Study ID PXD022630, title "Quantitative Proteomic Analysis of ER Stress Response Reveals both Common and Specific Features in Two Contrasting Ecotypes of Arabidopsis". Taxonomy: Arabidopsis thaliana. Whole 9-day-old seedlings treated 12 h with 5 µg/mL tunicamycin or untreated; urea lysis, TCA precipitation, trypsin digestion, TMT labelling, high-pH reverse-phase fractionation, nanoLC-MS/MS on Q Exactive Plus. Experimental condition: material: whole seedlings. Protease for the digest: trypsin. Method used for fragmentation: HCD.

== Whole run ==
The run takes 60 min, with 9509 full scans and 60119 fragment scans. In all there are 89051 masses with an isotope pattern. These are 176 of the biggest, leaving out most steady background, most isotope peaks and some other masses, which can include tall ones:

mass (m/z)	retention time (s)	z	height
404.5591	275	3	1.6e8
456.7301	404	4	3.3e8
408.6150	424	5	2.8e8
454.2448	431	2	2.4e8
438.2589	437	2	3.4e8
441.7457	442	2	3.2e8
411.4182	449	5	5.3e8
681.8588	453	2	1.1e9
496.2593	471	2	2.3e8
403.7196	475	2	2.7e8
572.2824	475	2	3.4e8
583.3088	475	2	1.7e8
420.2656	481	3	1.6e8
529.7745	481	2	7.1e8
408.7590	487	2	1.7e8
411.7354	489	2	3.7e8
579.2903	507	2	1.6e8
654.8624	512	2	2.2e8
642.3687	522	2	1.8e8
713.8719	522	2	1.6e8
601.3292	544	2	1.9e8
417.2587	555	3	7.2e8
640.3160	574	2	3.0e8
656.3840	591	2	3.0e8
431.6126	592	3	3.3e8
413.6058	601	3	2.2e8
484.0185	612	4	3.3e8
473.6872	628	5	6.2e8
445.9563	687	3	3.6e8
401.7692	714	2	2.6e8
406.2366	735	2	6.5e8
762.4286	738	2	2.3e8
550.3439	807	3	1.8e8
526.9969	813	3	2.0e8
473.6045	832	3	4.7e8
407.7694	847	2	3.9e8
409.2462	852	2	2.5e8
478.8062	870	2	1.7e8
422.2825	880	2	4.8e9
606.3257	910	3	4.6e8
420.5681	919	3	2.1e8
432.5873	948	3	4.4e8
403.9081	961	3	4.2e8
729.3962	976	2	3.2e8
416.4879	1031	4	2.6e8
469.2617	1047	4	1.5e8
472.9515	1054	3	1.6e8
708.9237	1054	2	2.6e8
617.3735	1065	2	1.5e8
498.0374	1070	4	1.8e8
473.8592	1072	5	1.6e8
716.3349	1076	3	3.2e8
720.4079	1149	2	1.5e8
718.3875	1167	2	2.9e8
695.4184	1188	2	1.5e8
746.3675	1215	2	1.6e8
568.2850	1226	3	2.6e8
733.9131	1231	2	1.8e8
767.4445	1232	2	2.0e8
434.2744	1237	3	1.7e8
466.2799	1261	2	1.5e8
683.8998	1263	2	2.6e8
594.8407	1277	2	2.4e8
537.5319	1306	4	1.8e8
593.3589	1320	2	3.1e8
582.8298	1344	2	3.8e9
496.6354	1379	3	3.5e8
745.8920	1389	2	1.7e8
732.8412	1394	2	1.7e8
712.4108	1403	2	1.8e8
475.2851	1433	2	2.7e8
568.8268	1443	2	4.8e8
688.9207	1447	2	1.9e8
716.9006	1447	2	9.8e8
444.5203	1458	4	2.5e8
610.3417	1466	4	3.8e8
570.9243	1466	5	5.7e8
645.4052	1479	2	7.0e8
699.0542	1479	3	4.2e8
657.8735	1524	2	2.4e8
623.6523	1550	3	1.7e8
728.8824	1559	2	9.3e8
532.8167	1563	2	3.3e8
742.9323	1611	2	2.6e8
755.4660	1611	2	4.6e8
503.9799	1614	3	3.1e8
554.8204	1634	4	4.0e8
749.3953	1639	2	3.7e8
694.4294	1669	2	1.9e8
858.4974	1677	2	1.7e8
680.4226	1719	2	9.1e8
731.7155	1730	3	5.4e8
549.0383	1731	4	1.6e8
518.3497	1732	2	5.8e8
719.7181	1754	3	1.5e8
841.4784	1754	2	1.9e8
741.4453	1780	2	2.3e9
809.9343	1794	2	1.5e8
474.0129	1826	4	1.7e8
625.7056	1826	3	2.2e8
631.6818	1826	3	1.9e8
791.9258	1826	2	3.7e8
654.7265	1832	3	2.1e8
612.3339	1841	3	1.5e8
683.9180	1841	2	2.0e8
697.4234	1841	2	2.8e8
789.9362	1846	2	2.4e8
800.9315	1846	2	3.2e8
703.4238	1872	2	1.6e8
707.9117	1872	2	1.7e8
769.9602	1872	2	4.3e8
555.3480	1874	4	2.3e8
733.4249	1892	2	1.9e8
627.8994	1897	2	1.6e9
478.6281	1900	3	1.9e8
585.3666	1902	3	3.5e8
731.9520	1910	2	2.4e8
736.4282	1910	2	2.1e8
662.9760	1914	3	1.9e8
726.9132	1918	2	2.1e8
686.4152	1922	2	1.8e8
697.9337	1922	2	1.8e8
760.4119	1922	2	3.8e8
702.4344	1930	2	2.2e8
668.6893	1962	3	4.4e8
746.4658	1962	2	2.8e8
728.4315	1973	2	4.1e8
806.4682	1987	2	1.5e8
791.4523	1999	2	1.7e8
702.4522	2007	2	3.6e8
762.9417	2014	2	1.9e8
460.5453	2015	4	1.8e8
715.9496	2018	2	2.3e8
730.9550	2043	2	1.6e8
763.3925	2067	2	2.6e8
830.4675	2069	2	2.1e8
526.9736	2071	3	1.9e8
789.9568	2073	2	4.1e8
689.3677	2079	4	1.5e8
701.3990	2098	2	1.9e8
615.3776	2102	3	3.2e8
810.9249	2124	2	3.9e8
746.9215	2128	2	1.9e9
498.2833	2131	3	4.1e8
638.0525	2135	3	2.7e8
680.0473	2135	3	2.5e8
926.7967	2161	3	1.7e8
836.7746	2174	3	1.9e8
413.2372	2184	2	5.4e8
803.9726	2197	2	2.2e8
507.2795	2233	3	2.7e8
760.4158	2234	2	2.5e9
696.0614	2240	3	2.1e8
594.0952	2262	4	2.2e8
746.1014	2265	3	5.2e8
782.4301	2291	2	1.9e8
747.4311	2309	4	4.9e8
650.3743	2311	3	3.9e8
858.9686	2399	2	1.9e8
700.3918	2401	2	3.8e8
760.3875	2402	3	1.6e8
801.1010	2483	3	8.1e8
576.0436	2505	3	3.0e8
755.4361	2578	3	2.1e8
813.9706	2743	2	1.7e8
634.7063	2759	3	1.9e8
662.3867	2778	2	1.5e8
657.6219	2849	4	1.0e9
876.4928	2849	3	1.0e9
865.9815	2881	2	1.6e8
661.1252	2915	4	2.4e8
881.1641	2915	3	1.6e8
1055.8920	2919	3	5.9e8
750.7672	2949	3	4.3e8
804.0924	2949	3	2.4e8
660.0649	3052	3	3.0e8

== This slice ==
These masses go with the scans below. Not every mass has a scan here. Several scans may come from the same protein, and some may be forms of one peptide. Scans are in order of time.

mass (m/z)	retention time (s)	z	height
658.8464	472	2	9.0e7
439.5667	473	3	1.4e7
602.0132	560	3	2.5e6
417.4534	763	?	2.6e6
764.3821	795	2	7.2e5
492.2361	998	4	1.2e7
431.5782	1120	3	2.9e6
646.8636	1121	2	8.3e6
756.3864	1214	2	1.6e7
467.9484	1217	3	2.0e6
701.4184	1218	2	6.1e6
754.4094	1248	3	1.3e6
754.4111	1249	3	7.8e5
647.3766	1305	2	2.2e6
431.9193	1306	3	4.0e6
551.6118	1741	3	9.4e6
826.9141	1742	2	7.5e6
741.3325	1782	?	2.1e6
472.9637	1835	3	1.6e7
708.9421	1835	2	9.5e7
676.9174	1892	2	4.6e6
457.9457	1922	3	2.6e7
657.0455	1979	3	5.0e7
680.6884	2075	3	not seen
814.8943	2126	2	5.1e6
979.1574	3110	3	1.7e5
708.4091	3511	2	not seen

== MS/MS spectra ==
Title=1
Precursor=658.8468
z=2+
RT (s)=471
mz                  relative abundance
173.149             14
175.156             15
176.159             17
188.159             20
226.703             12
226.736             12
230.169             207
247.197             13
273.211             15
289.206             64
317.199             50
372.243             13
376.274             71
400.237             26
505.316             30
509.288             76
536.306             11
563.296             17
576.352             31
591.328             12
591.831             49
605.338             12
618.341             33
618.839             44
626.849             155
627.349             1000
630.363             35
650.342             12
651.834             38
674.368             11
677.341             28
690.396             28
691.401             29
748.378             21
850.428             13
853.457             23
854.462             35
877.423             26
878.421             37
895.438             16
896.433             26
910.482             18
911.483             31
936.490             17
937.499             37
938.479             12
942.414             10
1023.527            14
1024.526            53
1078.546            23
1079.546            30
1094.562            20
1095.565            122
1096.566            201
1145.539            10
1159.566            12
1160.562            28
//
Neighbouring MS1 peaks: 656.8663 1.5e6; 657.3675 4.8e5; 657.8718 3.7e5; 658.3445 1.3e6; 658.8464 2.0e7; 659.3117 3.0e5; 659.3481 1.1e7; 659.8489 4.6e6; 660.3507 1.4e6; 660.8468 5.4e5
Peaks accounted for: 376.27: y1; 505.32: y2; 576.35: y3; 690.40: y4; 853.46: y5; 317.20: b1; 936.49: y6-CH4SO; 400.24: b2-CH4SO; 563.30: b3-CH4SO; 677.34: b4-CH4SO; 748.38: b5-CH4SO; 877.42: b6-CH4SO; 289.21: a1; 626.85: p-CH4SO 2+; 230.17: whole tag
Rank 1: [+229.1629]-SM[+15.9949]YNAEK[+229.1629], good

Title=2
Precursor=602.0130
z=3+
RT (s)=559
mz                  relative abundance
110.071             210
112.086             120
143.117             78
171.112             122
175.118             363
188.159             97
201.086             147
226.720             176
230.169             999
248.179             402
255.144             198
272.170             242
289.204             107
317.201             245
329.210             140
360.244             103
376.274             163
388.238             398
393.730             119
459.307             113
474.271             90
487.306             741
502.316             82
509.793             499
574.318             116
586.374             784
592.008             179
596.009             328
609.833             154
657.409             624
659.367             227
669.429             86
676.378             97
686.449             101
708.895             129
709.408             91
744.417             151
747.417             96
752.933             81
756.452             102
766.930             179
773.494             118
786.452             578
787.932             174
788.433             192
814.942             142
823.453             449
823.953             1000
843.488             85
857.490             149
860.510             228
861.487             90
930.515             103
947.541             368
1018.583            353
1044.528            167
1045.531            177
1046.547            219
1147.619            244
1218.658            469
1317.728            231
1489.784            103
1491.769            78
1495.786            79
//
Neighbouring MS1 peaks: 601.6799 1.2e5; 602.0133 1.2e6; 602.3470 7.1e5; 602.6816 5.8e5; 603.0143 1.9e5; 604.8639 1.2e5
Peaks accounted for: 175.12: y1; 272.17: y2; 686.45: y4; 860.51: y6; 947.54: y7; 474.27: y7 2+; 1018.58: y8; 509.79: y8 2+; 1147.62: y9; 574.32: y9 2+; 1218.66: y10; 609.83: y10 2+; 1317.73: y11; 659.37: y11 2+; 708.90: y12 2+; 744.42: y13 2+; 317.20: b1; 388.24: b2; 487.31: b3; 586.37: b4; 657.41: b5; 786.45: b6; 857.49: b7; 766.93: b12 2+; 255.14: y2-NH3; 756.45: y5-NH3; 843.49: y6-NH3; 930.52: y7-NH3; 289.20: a1; 360.24: a2; 459.31: a3; 596.01: p-H2O 3+; 143.12: int(AV-CO); 171.11: int(AV); 201.09: int(AE); 502.32: int(SGK[+229.1629]); 112.09: imm. R-NH3; 230.17: whole tag; 709.41: y12 2+ M+1
Rank 1: [+229.1629]-SAVVAEASSSGK[+229.1629]PR, firm

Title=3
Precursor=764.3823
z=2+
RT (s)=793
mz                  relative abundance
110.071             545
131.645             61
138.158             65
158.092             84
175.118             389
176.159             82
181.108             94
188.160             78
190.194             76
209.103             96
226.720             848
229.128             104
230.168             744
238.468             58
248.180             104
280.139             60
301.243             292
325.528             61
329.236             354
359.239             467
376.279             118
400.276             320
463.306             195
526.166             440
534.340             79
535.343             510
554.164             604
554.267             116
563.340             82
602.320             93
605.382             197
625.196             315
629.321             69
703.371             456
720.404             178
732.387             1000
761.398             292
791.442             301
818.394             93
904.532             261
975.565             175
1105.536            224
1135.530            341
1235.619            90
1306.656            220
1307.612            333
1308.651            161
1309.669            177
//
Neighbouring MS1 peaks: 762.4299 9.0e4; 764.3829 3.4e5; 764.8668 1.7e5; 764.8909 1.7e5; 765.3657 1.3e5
Peaks accounted for: 175.12: y1; 359.24: y3; 602.32: y5; 703.37: y6; 818.39: y7; 329.24: b1; 400.28: b2; 563.34: b3; 158.09: y1-NH3; 229.13: y2-NH3; 1135.53: y10-CH4SO; 761.40: b5-CH4SO; 1105.54: b8-CH4SO; 301.24: a1; 535.34: a3; 732.39: p-CH4SO 2+; 230.17: whole tag
Rank 1: [+229.1629]-VAYM[+15.9949]DTQDIAR, firm

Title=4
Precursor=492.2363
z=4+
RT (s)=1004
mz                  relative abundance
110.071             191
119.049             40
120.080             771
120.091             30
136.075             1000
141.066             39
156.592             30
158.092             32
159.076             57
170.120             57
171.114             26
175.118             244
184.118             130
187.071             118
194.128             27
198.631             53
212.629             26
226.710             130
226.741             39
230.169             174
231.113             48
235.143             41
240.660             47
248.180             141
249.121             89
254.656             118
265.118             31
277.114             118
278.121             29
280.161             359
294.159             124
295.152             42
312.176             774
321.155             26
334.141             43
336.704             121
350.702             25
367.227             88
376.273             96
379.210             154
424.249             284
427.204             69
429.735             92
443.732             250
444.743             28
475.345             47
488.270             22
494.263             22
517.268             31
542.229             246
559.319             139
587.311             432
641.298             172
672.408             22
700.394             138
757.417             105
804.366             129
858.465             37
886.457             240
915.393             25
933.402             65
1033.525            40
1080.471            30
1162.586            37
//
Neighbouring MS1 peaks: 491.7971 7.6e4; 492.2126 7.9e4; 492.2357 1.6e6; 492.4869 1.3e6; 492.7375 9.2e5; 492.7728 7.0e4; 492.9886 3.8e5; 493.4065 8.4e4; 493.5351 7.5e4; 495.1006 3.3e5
Peaks accounted for: 175.12: y1; 312.18: y2; 156.59: y2 2+; 427.20: y3; 542.23: y4; 641.30: y5; 321.16: y5 2+; 804.37: y6; 933.40: y7; 1080.47: y8; 367.23: b1; 184.12: b1 2+; 424.25: b2; 212.63: b2 2+; 587.31: b3; 294.16: b3 2+; 700.39: b4; 350.70: b4 2+; 757.42: b5; 379.21: b5 2+; 886.46: b6; 443.73: b6 2+; 1033.53: b7; 517.27: b7 2+; 158.09: y1-NH3; 295.15: y2-NH3; 915.39: y7-H2O; 559.32: a3; 672.41: a4; 858.47: a6; 159.08: int(GE-CO); 171.11: int(IG); 187.07: int(GE); 249.12: int(EF-CO); 277.11: int(EF); 334.14: int(GEF); 110.07: imm. H; 120.08: imm. F; 136.08: imm. Y; 230.17: whole tag; 278.12: int(EF) M+1
Rank 1: [+229.1629]-HGYIGEFEYVDDHR, firm

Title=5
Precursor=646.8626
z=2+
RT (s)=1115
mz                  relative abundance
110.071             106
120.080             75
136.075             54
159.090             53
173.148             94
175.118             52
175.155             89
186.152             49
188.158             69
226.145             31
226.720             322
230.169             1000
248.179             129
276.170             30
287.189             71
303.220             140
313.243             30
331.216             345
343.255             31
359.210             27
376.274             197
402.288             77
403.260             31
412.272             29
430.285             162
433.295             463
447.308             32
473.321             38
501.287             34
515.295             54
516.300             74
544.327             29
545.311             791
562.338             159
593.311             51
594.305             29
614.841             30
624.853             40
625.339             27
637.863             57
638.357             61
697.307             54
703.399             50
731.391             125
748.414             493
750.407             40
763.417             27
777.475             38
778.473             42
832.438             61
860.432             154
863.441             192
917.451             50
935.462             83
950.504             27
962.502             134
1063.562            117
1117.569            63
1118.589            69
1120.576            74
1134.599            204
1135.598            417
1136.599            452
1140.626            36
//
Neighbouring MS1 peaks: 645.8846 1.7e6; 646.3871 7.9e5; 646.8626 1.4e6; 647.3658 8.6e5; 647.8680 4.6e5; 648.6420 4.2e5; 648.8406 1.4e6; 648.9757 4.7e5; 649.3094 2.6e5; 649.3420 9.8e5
Peaks accounted for: 376.27: y1; 433.30: y2; 562.34: y3; 748.41: y4; 863.44: y5; 962.50: y6; 331.22: b1; 430.29: b2; 545.31: b3; 731.39: b4; 860.43: b5; 917.45: b6; 544.33: y3-H2O; 412.27: b2-H2O; 303.22: a1; 402.29: a2; 703.40: a4; 832.44: a5; 637.86: p-H2O 2+; 159.09: imm. W; 230.17: whole tag; 638.36: p-H2O 2+ M+1
Rank 1: [+229.1629]-TVDWEGK[+229.1629], firm

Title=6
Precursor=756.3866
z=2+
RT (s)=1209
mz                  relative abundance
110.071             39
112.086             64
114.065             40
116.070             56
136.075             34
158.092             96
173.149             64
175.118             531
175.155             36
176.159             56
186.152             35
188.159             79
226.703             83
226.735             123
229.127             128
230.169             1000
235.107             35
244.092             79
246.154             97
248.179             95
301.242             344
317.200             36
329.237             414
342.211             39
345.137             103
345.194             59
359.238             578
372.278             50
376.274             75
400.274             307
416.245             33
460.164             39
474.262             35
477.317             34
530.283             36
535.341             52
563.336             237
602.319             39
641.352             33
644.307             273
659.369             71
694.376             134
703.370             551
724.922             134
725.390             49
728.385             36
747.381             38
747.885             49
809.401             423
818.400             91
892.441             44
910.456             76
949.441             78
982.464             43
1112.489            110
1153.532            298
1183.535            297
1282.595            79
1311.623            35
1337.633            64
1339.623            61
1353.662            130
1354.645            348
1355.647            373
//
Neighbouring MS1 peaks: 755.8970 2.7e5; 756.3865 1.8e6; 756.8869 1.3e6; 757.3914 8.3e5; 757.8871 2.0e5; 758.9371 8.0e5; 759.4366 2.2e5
Against scan 3, this peptide measures about 15.99 Da lighter. Recurring here: that scan's b1, b2, b3, y1, y3, y5, y6 and y7.
Peaks accounted for: 175.12: y1; 246.15: y2; 359.24: y3; 474.26: y4; 602.32: y5; 703.37: y6; 818.40: y7; 949.44: y8; 1112.49: y9; 1183.54: y10; 329.24: b1; 400.27: b2; 563.34: b3; 694.38: b4; 809.40: b5; 910.46: b6; 1153.53: b8; 158.09: y1-NH3; 229.13: y2-NH3; 342.21: y3-NH3; 892.44: b6-H2O; 301.24: a1; 372.28: a2; 535.34: a3; 747.38: p-H2O 2+; 235.11: int(AY); 244.09: int(QD); 345.14: int(DTQ); 460.16: int(DTQD); 112.09: imm. R-NH3; 136.08: imm. Y; 230.17: whole tag; 747.89: p-H2O 2+ M+1
Rank 1: [+229.1629]-VAYMDTQDIAR, firm

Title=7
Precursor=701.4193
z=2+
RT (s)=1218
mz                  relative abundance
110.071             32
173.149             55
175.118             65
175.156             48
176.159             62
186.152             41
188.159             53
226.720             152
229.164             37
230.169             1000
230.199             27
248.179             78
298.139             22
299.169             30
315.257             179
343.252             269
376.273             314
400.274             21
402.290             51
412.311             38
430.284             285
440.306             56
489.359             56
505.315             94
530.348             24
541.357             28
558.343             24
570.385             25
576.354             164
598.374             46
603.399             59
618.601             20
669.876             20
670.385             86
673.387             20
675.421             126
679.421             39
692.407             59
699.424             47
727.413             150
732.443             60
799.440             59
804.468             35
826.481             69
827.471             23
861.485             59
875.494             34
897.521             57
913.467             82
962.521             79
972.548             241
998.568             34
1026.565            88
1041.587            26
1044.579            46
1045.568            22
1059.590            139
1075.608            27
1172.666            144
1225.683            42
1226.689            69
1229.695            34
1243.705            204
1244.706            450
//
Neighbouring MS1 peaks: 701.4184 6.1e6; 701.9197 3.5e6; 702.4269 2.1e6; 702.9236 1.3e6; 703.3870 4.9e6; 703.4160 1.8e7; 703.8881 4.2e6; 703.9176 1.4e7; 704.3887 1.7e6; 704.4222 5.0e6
Peaks accounted for: 376.27: y1; 505.32: y2; 576.35: y3; 675.42: y4; 804.47: y5; 875.49: y6; 972.55: y7; 1059.59: y8; 343.25: b1; 430.28: b2; 598.37: b4; 727.41: b5; 826.48: b6; 897.52: b7; 1026.57: b8; 558.34: y3-H2O; 1041.59: y8-H2O; 315.26: a1; 402.29: a2; 570.39: a4; 699.42: a5; 998.57: a8; 692.41: p-H2O 2+; 298.14: int(PAE); 230.17: whole tag; 827.47: b6 M+1
Rank 1: [+229.1629]-LSPAEVAEK[+229.1629], firm

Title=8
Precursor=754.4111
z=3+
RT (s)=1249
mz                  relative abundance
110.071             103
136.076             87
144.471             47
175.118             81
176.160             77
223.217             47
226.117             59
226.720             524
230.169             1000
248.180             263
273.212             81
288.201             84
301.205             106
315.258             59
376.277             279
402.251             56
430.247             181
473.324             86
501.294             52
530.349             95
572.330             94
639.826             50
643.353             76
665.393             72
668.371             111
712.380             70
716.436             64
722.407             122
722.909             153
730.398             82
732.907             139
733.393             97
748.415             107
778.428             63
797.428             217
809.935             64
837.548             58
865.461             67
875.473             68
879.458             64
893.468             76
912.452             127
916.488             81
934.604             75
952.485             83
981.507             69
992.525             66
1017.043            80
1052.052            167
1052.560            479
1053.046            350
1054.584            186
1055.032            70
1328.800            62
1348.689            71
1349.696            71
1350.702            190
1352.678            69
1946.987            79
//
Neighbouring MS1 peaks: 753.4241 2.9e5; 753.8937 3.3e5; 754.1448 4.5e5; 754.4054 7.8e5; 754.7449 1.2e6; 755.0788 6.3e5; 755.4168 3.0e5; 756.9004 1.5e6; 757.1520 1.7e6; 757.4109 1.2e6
Peaks accounted for: 376.28: y1; 668.37: y3; 797.43: y4; 912.45: y5; 809.94: y9 2+; 916.49: y12 2+; 301.21: b1; 430.25: b2; 501.29: b3; 572.33: b4; 643.35: b5; 730.40: b6; 893.47: b7; 992.53: b8; 732.91: b10 2+; 712.38: b6-H2O; 875.47: b7-H2O; 273.21: a1; 402.25: a2; 865.46: a7; 748.42: p-H2O 3+; 136.08: imm. Y; 230.17: whole tag
Rank 1: [+229.1629]-AEAAASYVK[+229.1629]DEYEK[+229.1629], firm

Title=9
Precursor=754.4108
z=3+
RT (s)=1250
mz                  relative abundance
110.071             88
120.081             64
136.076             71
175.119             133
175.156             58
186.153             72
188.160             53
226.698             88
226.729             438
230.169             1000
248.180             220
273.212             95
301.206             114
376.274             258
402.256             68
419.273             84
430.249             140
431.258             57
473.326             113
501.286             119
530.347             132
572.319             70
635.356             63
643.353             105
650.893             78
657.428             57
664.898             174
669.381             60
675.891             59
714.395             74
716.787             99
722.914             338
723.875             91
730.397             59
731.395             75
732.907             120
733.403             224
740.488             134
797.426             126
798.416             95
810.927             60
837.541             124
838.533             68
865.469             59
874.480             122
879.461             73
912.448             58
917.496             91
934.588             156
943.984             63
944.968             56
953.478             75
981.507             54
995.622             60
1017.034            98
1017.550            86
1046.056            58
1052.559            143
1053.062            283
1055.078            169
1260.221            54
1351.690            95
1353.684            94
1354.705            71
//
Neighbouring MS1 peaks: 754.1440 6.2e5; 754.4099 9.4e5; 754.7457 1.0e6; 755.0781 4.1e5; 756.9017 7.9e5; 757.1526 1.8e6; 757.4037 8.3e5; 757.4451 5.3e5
The same precursor as scan 8 and at about the same time. Recurring here: that scan's b3, b4, b5, b6, b10 2+, y1, y4 and y5.
Peaks accounted for: 376.27: y1; 797.43: y4; 912.45: y5; 635.36: y6 2+; 301.21: b1; 430.25: b2; 501.29: b3; 572.32: b4; 643.35: b5; 730.40: b6; 732.91: b10 2+; 675.89: y7-H2O 2+; 273.21: a1; 402.26: a2; 136.08: imm. Y; 230.17: whole tag; 431.26: b2 M+1; 798.42: y4 M+1
Rank 1: [+229.1629]-AEAAASYVK[+229.1629]DEYEK[+229.1629], firm

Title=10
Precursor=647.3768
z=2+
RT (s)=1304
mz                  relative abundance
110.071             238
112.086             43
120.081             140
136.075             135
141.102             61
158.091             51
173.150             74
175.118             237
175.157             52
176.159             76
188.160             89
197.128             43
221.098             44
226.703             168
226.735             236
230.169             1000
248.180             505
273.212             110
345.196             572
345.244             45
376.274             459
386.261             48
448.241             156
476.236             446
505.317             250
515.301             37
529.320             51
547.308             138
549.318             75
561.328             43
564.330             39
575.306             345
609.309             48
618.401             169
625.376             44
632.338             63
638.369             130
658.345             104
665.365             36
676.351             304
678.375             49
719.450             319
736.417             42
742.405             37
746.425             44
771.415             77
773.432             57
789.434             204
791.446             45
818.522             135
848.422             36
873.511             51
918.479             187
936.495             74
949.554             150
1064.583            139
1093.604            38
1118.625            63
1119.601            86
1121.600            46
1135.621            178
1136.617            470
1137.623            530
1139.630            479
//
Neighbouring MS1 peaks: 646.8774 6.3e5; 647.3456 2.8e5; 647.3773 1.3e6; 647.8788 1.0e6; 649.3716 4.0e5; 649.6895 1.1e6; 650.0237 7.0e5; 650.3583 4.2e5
Peaks accounted for: 376.27: y1; 505.32: y2; 618.40: y3; 719.45: y4; 818.52: y5; 949.55: y6; 345.20: b1; 476.24: b2; 575.31: b3; 676.35: b4; 789.43: b5; 918.48: b6; 658.35: b4-H2O; 448.24: a2; 547.31: a3; 638.37: p-H2O 2+; 230.17: whole tag
Rank 1: [+229.1629]-DMVTLEK[+229.1629], firm

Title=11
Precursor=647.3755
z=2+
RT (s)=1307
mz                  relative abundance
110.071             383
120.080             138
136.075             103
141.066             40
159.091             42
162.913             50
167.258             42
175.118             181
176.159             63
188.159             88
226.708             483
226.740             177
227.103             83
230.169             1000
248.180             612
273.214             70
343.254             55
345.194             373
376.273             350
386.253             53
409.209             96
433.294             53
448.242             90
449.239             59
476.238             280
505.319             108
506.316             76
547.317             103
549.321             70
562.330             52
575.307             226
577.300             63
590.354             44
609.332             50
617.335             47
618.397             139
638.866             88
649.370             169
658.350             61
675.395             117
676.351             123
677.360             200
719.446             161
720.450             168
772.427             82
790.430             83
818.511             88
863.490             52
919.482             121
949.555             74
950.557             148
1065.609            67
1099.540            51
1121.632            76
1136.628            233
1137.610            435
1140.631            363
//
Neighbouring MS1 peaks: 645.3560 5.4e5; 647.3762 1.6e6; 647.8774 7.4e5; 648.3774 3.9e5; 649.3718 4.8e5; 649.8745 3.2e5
The same precursor as scan 10 and at about the same time. Shared peaks include scan 10's b3, b4, y1, y2, y3, y4, y5 and y6.
Peaks accounted for: 376.27: y1; 505.32: y2; 618.40: y3; 719.45: y4; 818.51: y5; 949.56: y6; 345.19: b1; 476.24: b2; 575.31: b3; 676.35: b4; 658.35: b4-H2O; 448.24: a2; 547.32: a3; 638.87: p-NH3 2+; 230.17: whole tag; 506.32: y2 M+1
Rank 1: [+229.1629]-DMVTLEK[+229.1629], firm

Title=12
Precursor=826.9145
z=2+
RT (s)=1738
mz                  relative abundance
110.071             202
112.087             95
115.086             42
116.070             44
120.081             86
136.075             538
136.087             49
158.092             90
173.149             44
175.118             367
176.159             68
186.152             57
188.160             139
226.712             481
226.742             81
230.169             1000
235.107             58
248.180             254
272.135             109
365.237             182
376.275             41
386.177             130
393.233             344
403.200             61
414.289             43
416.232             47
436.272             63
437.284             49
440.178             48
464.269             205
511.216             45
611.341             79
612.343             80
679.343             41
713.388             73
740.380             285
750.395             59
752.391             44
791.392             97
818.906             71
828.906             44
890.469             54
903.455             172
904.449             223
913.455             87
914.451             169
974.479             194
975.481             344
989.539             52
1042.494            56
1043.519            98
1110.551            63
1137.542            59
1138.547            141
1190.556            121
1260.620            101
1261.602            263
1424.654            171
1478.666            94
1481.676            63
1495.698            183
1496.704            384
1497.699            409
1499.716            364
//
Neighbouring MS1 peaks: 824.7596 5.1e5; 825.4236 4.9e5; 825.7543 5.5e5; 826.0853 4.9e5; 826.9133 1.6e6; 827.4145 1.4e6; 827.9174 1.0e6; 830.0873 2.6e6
Peaks accounted for: 175.12: y1; 403.20: y3; 679.34: y5; 750.40: y6; 913.46: y7; 1042.49: y8; 1260.62: y10; 393.23: b1; 464.27: b2; 611.34: b3; 740.38: b4; 903.46: b5; 974.48: b6; 1137.54: b7; 1478.67: b10; 158.09: y1-NH3; 272.14: y2-NH3; 386.18: y3-NH3; 365.24: a1; 436.27: a2; 440.18: int(FEY); 511.22: int(AFEY); 112.09: imm. R-NH3; 120.08: imm. F; 136.08: imm. Y; 230.17: whole tag
Rank 1: [+229.1629]-YAFEYAYLNNR, firm

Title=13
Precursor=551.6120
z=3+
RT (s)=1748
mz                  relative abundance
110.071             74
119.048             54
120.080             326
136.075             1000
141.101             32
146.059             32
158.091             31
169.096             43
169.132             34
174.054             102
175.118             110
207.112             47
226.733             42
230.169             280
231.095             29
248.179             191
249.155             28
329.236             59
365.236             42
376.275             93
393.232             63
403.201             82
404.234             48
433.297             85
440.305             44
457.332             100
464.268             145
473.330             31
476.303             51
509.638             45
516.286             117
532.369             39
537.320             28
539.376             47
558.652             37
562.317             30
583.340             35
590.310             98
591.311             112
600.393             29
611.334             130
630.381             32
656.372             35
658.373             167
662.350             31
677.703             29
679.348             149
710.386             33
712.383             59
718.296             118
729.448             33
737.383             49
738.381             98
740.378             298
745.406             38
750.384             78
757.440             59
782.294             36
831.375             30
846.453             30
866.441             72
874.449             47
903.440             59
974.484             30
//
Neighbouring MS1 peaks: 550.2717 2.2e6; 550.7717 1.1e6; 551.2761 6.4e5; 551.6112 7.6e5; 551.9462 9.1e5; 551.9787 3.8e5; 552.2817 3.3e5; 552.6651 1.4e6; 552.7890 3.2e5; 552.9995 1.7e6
Same neutral mass as scan 12, at another charge and at about the same time. Recurring here: that scan's b3, b4, b5, b6, y1, y3, y5 and y6.
Peaks accounted for: 175.12: y1; 403.20: y3; 516.29: y4; 679.35: y5; 750.38: y6; 393.23: b1; 464.27: b2; 611.33: b3; 740.38: b4; 903.44: b5; 974.48: b6; 158.09: y1-NH3; 365.24: a1; 583.34: a3; 712.38: a4; 120.08: imm. F; 136.08: imm. Y; 230.17: whole tag
Rank 1: [+229.1629]-YAFEYAYLNNR, firm

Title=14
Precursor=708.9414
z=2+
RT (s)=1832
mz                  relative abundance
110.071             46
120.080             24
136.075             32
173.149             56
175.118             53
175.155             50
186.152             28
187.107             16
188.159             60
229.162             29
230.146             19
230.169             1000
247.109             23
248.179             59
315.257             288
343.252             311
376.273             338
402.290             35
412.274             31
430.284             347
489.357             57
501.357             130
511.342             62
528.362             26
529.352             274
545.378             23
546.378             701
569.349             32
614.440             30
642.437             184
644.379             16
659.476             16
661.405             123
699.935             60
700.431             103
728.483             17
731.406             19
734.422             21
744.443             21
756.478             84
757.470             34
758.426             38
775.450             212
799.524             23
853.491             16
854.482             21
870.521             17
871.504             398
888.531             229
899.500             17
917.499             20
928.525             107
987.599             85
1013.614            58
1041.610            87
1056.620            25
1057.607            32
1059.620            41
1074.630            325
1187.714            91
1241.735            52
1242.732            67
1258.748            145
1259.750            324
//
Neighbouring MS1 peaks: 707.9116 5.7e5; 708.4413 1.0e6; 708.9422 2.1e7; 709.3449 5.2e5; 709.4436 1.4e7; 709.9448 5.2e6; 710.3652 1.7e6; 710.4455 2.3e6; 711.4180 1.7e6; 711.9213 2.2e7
Peaks accounted for: 376.27: y1; 489.36: y2; 546.38: y3; 661.41: y4; 775.45: y5; 888.53: y6; 987.60: y7; 1074.63: y8; 343.25: b1; 430.28: b2; 529.35: b3; 642.44: b4; 756.48: b5; 871.50: b6; 928.53: b7; 1041.61: b8; 528.36: y3-H2O; 644.38: y4-NH3; 758.43: y5-NH3; 870.52: y6-H2O; 1056.62: y8-H2O; 1057.61: y8-NH3; 412.27: b2-H2O; 511.34: b3-H2O; 853.49: b6-H2O; 854.48: b6-NH3; 315.26: a1; 402.29: a2; 501.36: a3; 614.44: a4; 728.48: a5; 1013.61: a8; 699.94: p-H2O 2+; 700.43: p-NH3 2+; 187.11: int(SV); 230.17: whole tag; 757.47: b5 M+1
Rank 1: [+229.1629]-ISVLNDGLK[+229.1629], firm

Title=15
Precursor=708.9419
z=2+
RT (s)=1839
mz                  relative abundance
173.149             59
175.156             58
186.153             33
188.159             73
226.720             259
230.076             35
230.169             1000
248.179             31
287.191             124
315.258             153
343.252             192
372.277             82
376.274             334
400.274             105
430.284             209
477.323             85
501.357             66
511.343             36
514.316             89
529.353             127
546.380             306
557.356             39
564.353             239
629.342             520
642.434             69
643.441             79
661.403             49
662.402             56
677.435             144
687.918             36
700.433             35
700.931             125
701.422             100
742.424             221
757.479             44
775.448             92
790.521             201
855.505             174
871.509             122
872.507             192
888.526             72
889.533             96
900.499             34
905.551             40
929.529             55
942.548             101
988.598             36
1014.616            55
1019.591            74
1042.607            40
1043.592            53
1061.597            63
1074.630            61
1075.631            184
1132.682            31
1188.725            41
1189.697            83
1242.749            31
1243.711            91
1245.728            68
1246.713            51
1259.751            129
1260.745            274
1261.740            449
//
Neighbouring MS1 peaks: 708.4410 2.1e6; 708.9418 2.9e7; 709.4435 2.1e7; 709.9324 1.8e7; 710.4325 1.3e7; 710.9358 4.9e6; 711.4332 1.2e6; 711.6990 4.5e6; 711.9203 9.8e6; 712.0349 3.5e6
The same precursor as scan 14 and at about the same time. Shared peaks include scan 14's b4, b6, y1, y3, y4, y5, y6 and y8.
Peaks accounted for: 376.27: y1; 546.38: y3; 661.40: y4; 775.45: y5; 888.53: y6; 1074.63: y8; 343.25: b1; 430.28: b2; 529.35: b3; 642.43: b4; 871.51: b6; 511.34: b3-H2O; 315.26: a1; 501.36: a3; 700.43: p-NH3 2+; 230.17: whole tag
Rank 1: [+229.1629]-ISVLNDGLK[+229.1629], firm

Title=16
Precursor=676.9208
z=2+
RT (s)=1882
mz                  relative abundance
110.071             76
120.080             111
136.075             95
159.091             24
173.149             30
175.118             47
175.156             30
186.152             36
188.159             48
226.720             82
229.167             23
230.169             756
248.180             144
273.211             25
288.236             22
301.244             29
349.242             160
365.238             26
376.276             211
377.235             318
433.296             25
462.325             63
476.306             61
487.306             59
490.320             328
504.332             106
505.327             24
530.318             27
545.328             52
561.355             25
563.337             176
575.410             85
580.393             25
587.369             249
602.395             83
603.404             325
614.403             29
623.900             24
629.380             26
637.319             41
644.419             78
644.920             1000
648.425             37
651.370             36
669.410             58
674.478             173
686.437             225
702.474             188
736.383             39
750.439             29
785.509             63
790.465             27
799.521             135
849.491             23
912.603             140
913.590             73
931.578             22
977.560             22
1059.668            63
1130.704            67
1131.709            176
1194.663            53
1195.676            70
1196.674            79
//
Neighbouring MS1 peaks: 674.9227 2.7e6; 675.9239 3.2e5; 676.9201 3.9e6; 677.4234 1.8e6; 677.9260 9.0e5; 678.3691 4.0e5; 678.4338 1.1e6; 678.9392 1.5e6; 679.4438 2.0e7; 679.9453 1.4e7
Peaks accounted for: 376.28: y1; 504.33: y2; 651.37: y3; 750.44: y4; 377.24: b1; 490.32: b2; 603.40: b3; 702.47: b4; 849.49: b5; 977.56: b6; 487.31: y2-NH3; 587.37: y3-CH4SO; 686.44: y4-CH4SO; 799.52: y5-CH4SO; 912.60: y6-CH4SO; 785.51: b5-CH4SO; 349.24: a1; 462.33: a2; 575.41: a3; 674.48: a4; 644.92: p-CH4SO 2+; 120.08: imm. F; 230.17: whole tag; 505.33: y2 M+1
Rank 1: [+229.1629]-FLIVM[+15.9949]QK[+229.1629], firm

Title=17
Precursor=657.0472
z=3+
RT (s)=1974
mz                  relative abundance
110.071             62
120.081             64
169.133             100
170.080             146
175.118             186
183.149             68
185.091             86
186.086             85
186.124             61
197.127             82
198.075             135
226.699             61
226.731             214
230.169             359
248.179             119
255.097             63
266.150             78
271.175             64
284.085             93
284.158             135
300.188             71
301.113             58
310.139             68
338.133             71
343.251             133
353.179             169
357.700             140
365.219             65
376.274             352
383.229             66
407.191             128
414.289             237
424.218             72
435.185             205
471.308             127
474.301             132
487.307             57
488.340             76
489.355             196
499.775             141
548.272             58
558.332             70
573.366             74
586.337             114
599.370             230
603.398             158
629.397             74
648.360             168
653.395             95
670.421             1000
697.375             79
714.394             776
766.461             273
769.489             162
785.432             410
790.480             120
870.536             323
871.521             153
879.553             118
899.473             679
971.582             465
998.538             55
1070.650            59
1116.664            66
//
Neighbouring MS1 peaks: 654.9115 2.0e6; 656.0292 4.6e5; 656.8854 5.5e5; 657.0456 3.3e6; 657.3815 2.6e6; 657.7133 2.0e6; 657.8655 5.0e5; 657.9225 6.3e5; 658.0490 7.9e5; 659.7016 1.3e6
Peaks accounted for: 175.12: y1; 474.30: y4; 573.37: y5; 670.42: y6; 769.49: y7; 870.54: y8; 971.58: y9; 1070.65: y10; 343.25: b1; 414.29: b2; 471.31: b3; 599.37: b4; 714.39: b5; 785.43: b6; 899.47: b7; 998.54: b8; 271.18: y2-NH3; 653.40: y6-NH3; 697.38: b5-NH3; 169.13: int(VP-CO); 186.09: int(GQ); 197.13: int(VP); 266.15: int(PVS-H2O); 284.16: int(PVS); 300.19: int(SVL); 301.11: int(GQD); 383.23: int(VPVS); 230.17: whole tag
Rank 1: [+229.1629]-LAGQDANVTTVPVSVLR, firm

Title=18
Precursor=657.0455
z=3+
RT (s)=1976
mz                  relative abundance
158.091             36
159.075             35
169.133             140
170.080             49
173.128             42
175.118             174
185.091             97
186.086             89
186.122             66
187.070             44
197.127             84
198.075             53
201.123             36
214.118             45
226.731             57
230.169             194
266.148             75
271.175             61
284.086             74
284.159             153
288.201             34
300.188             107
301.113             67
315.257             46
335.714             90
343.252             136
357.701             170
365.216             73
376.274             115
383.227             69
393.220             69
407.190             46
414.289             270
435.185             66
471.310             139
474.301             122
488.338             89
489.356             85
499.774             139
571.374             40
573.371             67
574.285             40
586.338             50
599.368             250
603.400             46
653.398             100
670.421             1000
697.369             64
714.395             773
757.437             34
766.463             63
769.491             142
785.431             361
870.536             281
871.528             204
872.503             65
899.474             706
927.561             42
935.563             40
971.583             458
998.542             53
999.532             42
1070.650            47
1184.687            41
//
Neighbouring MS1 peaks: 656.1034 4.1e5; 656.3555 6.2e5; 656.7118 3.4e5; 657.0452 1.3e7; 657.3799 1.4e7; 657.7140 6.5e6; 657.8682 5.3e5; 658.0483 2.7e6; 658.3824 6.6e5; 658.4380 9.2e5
Same precursor as scan 17 and at about the same time. Shared peaks include scan 17's y1, y4, y5, y6, y7, y8, y9 and y10.
Peaks accounted for: 175.12: y1; 288.20: y2; 474.30: y4; 573.37: y5; 670.42: y6; 335.71: y6 2+; 769.49: y7; 870.54: y8; 971.58: y9; 1070.65: y10; 1184.69: y11; 343.25: b1; 414.29: b2; 471.31: b3; 599.37: b4; 714.40: b5; 785.43: b6; 899.47: b7; 998.54: b8; 158.09: y1-NH3; 271.18: y2-NH3; 653.40: y6-NH3; 697.37: b5-NH3; 315.26: a1; 571.37: a4; 757.44: a6; 159.08: int(DA-CO); 169.13: int(VP-CO); 173.13: int(VT-CO); 186.09: int(GQ); 186.12: int(NV-CO); 187.07: int(DA); 197.13: int(VP); 201.12: int(VT); 214.12: int(NV); 266.15: int(PVS-H2O); 284.16: int(PVS); 300.19: int(SVL); 301.11: int(GQD); 383.23: int(VPVS); 230.17: whole tag; 871.53: y8 M+1; 999.53: b8 M+1
Rank 1: [+229.1629]-LAGQDANVTTVPVSVLR, firm

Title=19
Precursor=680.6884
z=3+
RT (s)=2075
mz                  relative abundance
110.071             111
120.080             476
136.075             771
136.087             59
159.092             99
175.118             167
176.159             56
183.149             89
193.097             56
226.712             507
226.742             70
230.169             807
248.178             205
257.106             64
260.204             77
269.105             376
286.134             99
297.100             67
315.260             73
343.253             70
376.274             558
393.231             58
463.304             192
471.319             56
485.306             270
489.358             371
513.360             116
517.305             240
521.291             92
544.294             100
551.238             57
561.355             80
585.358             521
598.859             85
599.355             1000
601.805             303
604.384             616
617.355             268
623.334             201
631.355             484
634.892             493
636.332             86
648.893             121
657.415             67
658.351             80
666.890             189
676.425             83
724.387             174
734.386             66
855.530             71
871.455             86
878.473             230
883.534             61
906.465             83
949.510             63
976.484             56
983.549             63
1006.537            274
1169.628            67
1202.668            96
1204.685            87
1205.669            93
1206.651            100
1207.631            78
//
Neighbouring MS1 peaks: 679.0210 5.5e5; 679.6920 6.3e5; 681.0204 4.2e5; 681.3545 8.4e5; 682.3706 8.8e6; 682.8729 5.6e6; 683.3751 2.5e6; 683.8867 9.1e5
Peaks accounted for: 376.27: y1; 463.30: y2; 623.33: y3; 724.39: y4; 871.46: y5; 343.25: b1; 513.36: b3; 676.43: b4; 878.47: b6; 949.51: b7; 1006.54: b8; 1169.63: b9; 315.26: a1; 120.08: imm. F; 136.08: imm. Y; 230.17: whole tag
Rank 1: [+229.1629]-LGIYSDAGYFTC[+57.0215]SK[+229.1629], firm

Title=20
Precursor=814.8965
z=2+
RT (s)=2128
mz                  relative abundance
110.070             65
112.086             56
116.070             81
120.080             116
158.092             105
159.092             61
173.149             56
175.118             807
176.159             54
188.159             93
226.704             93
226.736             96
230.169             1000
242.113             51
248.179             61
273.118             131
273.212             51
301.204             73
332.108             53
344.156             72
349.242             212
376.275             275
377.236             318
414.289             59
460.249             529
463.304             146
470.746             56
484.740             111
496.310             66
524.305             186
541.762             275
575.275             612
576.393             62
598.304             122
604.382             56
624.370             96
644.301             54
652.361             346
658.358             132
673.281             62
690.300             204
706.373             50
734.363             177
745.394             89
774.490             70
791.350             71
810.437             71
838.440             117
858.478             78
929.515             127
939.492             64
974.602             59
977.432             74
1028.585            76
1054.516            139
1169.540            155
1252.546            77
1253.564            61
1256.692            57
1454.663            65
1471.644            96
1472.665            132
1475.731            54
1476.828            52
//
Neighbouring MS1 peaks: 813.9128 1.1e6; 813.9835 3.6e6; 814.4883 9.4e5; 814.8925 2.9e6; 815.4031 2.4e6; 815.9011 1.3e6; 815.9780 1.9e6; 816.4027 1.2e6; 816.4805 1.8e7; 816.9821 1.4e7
Peaks accounted for: 175.12: y1; 460.25: y4; 575.28: y5; 690.30: y6; 791.35: y7; 977.43: y8; 1252.55: y10; 377.24: b1; 524.31: b2; 652.36: b3; 838.44: b4; 939.49: b5; 1054.52: b6; 1169.54: b7; 1454.66: b10; 158.09: y1-NH3; 273.12: y2-NH3; 344.16: y3-NH3; 673.28: y6-NH3; 349.24: a1; 496.31: a2; 624.37: a3; 810.44: a4; 332.11: int(TN[+0.9840]D); 112.09: imm. R-NH3; 120.08: imm. F; 159.09: imm. W; 230.17: whole tag; 1253.56: y10 M+1
Rank 1: [+229.1629]-FFQWTN[+0.9840]DVADR, firm

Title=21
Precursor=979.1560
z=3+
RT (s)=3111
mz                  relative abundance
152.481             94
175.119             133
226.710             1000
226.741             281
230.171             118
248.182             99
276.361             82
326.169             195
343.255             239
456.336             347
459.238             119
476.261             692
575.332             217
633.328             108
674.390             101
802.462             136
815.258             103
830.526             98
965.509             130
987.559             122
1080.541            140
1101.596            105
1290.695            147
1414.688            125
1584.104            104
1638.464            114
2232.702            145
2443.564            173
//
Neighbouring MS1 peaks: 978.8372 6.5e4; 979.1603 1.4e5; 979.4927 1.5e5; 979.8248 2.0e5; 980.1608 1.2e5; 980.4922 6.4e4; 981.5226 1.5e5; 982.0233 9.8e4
Peaks accounted for: 175.12: y1; 476.26: y4; 575.33: y5; 674.39: y6; 802.46: y7; 965.51: y8; 1080.54: y9; 1290.70: y11; 343.26: b1; 456.34: b2; 987.56: b7; 1101.60: b8; 459.24: y4-NH3; 326.17: int(PLD); 230.17: whole tag
Rank 1: [+229.1629]-LLPFEGTNGEDENPLDYQVVPGFR, firm

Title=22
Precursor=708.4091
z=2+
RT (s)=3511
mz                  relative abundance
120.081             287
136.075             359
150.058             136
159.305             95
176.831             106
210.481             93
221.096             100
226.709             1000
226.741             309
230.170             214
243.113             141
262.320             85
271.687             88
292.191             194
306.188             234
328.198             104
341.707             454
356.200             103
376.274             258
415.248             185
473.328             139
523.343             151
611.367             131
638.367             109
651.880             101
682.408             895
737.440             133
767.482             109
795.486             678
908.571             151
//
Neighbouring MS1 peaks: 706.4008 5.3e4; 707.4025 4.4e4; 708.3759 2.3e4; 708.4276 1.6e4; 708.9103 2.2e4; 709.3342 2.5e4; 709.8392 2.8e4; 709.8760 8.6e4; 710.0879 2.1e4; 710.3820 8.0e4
Peaks accounted for: 150.06: y1; 221.10: y2; 415.25: b2; 611.37: b4; 682.41: b5; 795.49: b6; 908.57: b7; 230.17: whole tag
Rank 1: [+229.1629]-ANPVALLLSSAM, firm

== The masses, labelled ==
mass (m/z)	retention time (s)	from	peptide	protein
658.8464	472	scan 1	[+229.1629]-SM[+15.9949]YNAEK[+229.1629]	RPS15AD (or a close relative)
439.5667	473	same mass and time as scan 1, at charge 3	[+229.1629]-SM[+15.9949]YNAEK[+229.1629]	RPS15AD (or a close relative)
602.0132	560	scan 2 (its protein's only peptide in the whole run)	[+229.1629]-SAVVAEASSSGK[+229.1629]PR	GH18 domain-containing protein (A0A5S9XUE2) (rests on one peptide)
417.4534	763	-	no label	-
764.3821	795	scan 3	[+229.1629]-VAYM[+15.9949]DTQDIAR	hypothetical protein (A0A7G2F3G0)
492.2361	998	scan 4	[+229.1629]-HGYIGEFEYVDDHR	RPS15AD (or a close relative)
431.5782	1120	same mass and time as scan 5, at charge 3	[+229.1629]-TVDWEGK[+229.1629]	hypothetical protein (A0A7G2F3G0)
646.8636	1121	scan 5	[+229.1629]-TVDWEGK[+229.1629]	hypothetical protein (A0A7G2F3G0)
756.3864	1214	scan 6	[+229.1629]-VAYMDTQDIAR	hypothetical protein (A0A7G2F3G0)
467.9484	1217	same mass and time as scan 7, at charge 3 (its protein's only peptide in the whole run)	[+229.1629]-LSPAEVAEK[+229.1629]	At1g55090 (rests on one peptide)
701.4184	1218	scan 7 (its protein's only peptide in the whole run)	[+229.1629]-LSPAEVAEK[+229.1629]	At1g55090 (rests on one peptide)
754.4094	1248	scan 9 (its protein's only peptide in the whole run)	[+229.1629]-AEAAASYVK[+229.1629]DEYEK[+229.1629]	GALAK (rests on one peptide)
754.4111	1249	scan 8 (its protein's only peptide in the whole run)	[+229.1629]-AEAAASYVK[+229.1629]DEYEK[+229.1629]	GALAK (rests on one peptide)
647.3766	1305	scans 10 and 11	[+229.1629]-DMVTLEK[+229.1629]	hypothetical protein (A0A7G2F3G0)
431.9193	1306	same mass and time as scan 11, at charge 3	[+229.1629]-DMVTLEK[+229.1629]	hypothetical protein (A0A7G2F3G0)
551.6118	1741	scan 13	[+229.1629]-YAFEYAYLNNR	hypothetical protein (A0A7G2F3G0) (or a close relative)
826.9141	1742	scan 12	[+229.1629]-YAFEYAYLNNR	hypothetical protein (A0A7G2F3G0) (or a close relative)
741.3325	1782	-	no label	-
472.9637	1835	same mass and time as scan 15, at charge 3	[+229.1629]-ISVLNDGLK[+229.1629]	RPS15AD
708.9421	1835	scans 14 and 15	[+229.1629]-ISVLNDGLK[+229.1629]	RPS15AD
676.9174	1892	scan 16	[+229.1629]-FLIVM[+15.9949]QK[+229.1629]	RPS15AD (or a close relative)
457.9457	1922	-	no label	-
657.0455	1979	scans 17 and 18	[+229.1629]-LAGQDANVTTVPVSVLR	hypothetical protein (A0A7G2F3G0)
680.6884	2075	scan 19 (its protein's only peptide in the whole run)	[+229.1629]-LGIYSDAGYFTC[+57.0215]SK[+229.1629]	AGAL1 (rests on one peptide)
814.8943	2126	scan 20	[+229.1629]-FFQWTN[+0.9840]DVADR	hypothetical protein (A0A7G2F3G0)
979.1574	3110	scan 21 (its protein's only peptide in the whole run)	[+229.1629]-LLPFEGTNGEDENPLDYQVVPGFR	hypothetical protein (A0A7G2FIR3) (rests on one peptide)
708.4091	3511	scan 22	[+229.1629]-ANPVALLLSSAM	hypothetical protein (A0A7G2F3G0) (or a close relative)

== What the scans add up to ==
- Scans 1, 4, 14, 15 and 16: 4 peptides of Small ribosomal subunit protein uS8x (RPS15AD, Q9LX88). These scans cover residues 4-19 and 37-57 of its 130 residues. 3 of the peptides could also come from a close relative.
- Scans 3, 5, 6, 10, 11, 12, 13, 17, 18, 20 and 22: 7 peptides of hypothetical protein (AT9943_LOCUS17567, A0A7G2F3G0). These scans cover residues 183-193, 290-301, 519-525, 609-619, 655-671, 679-689 and 719-725 of its 752 residues. 2 of the peptides could also come from a close relative.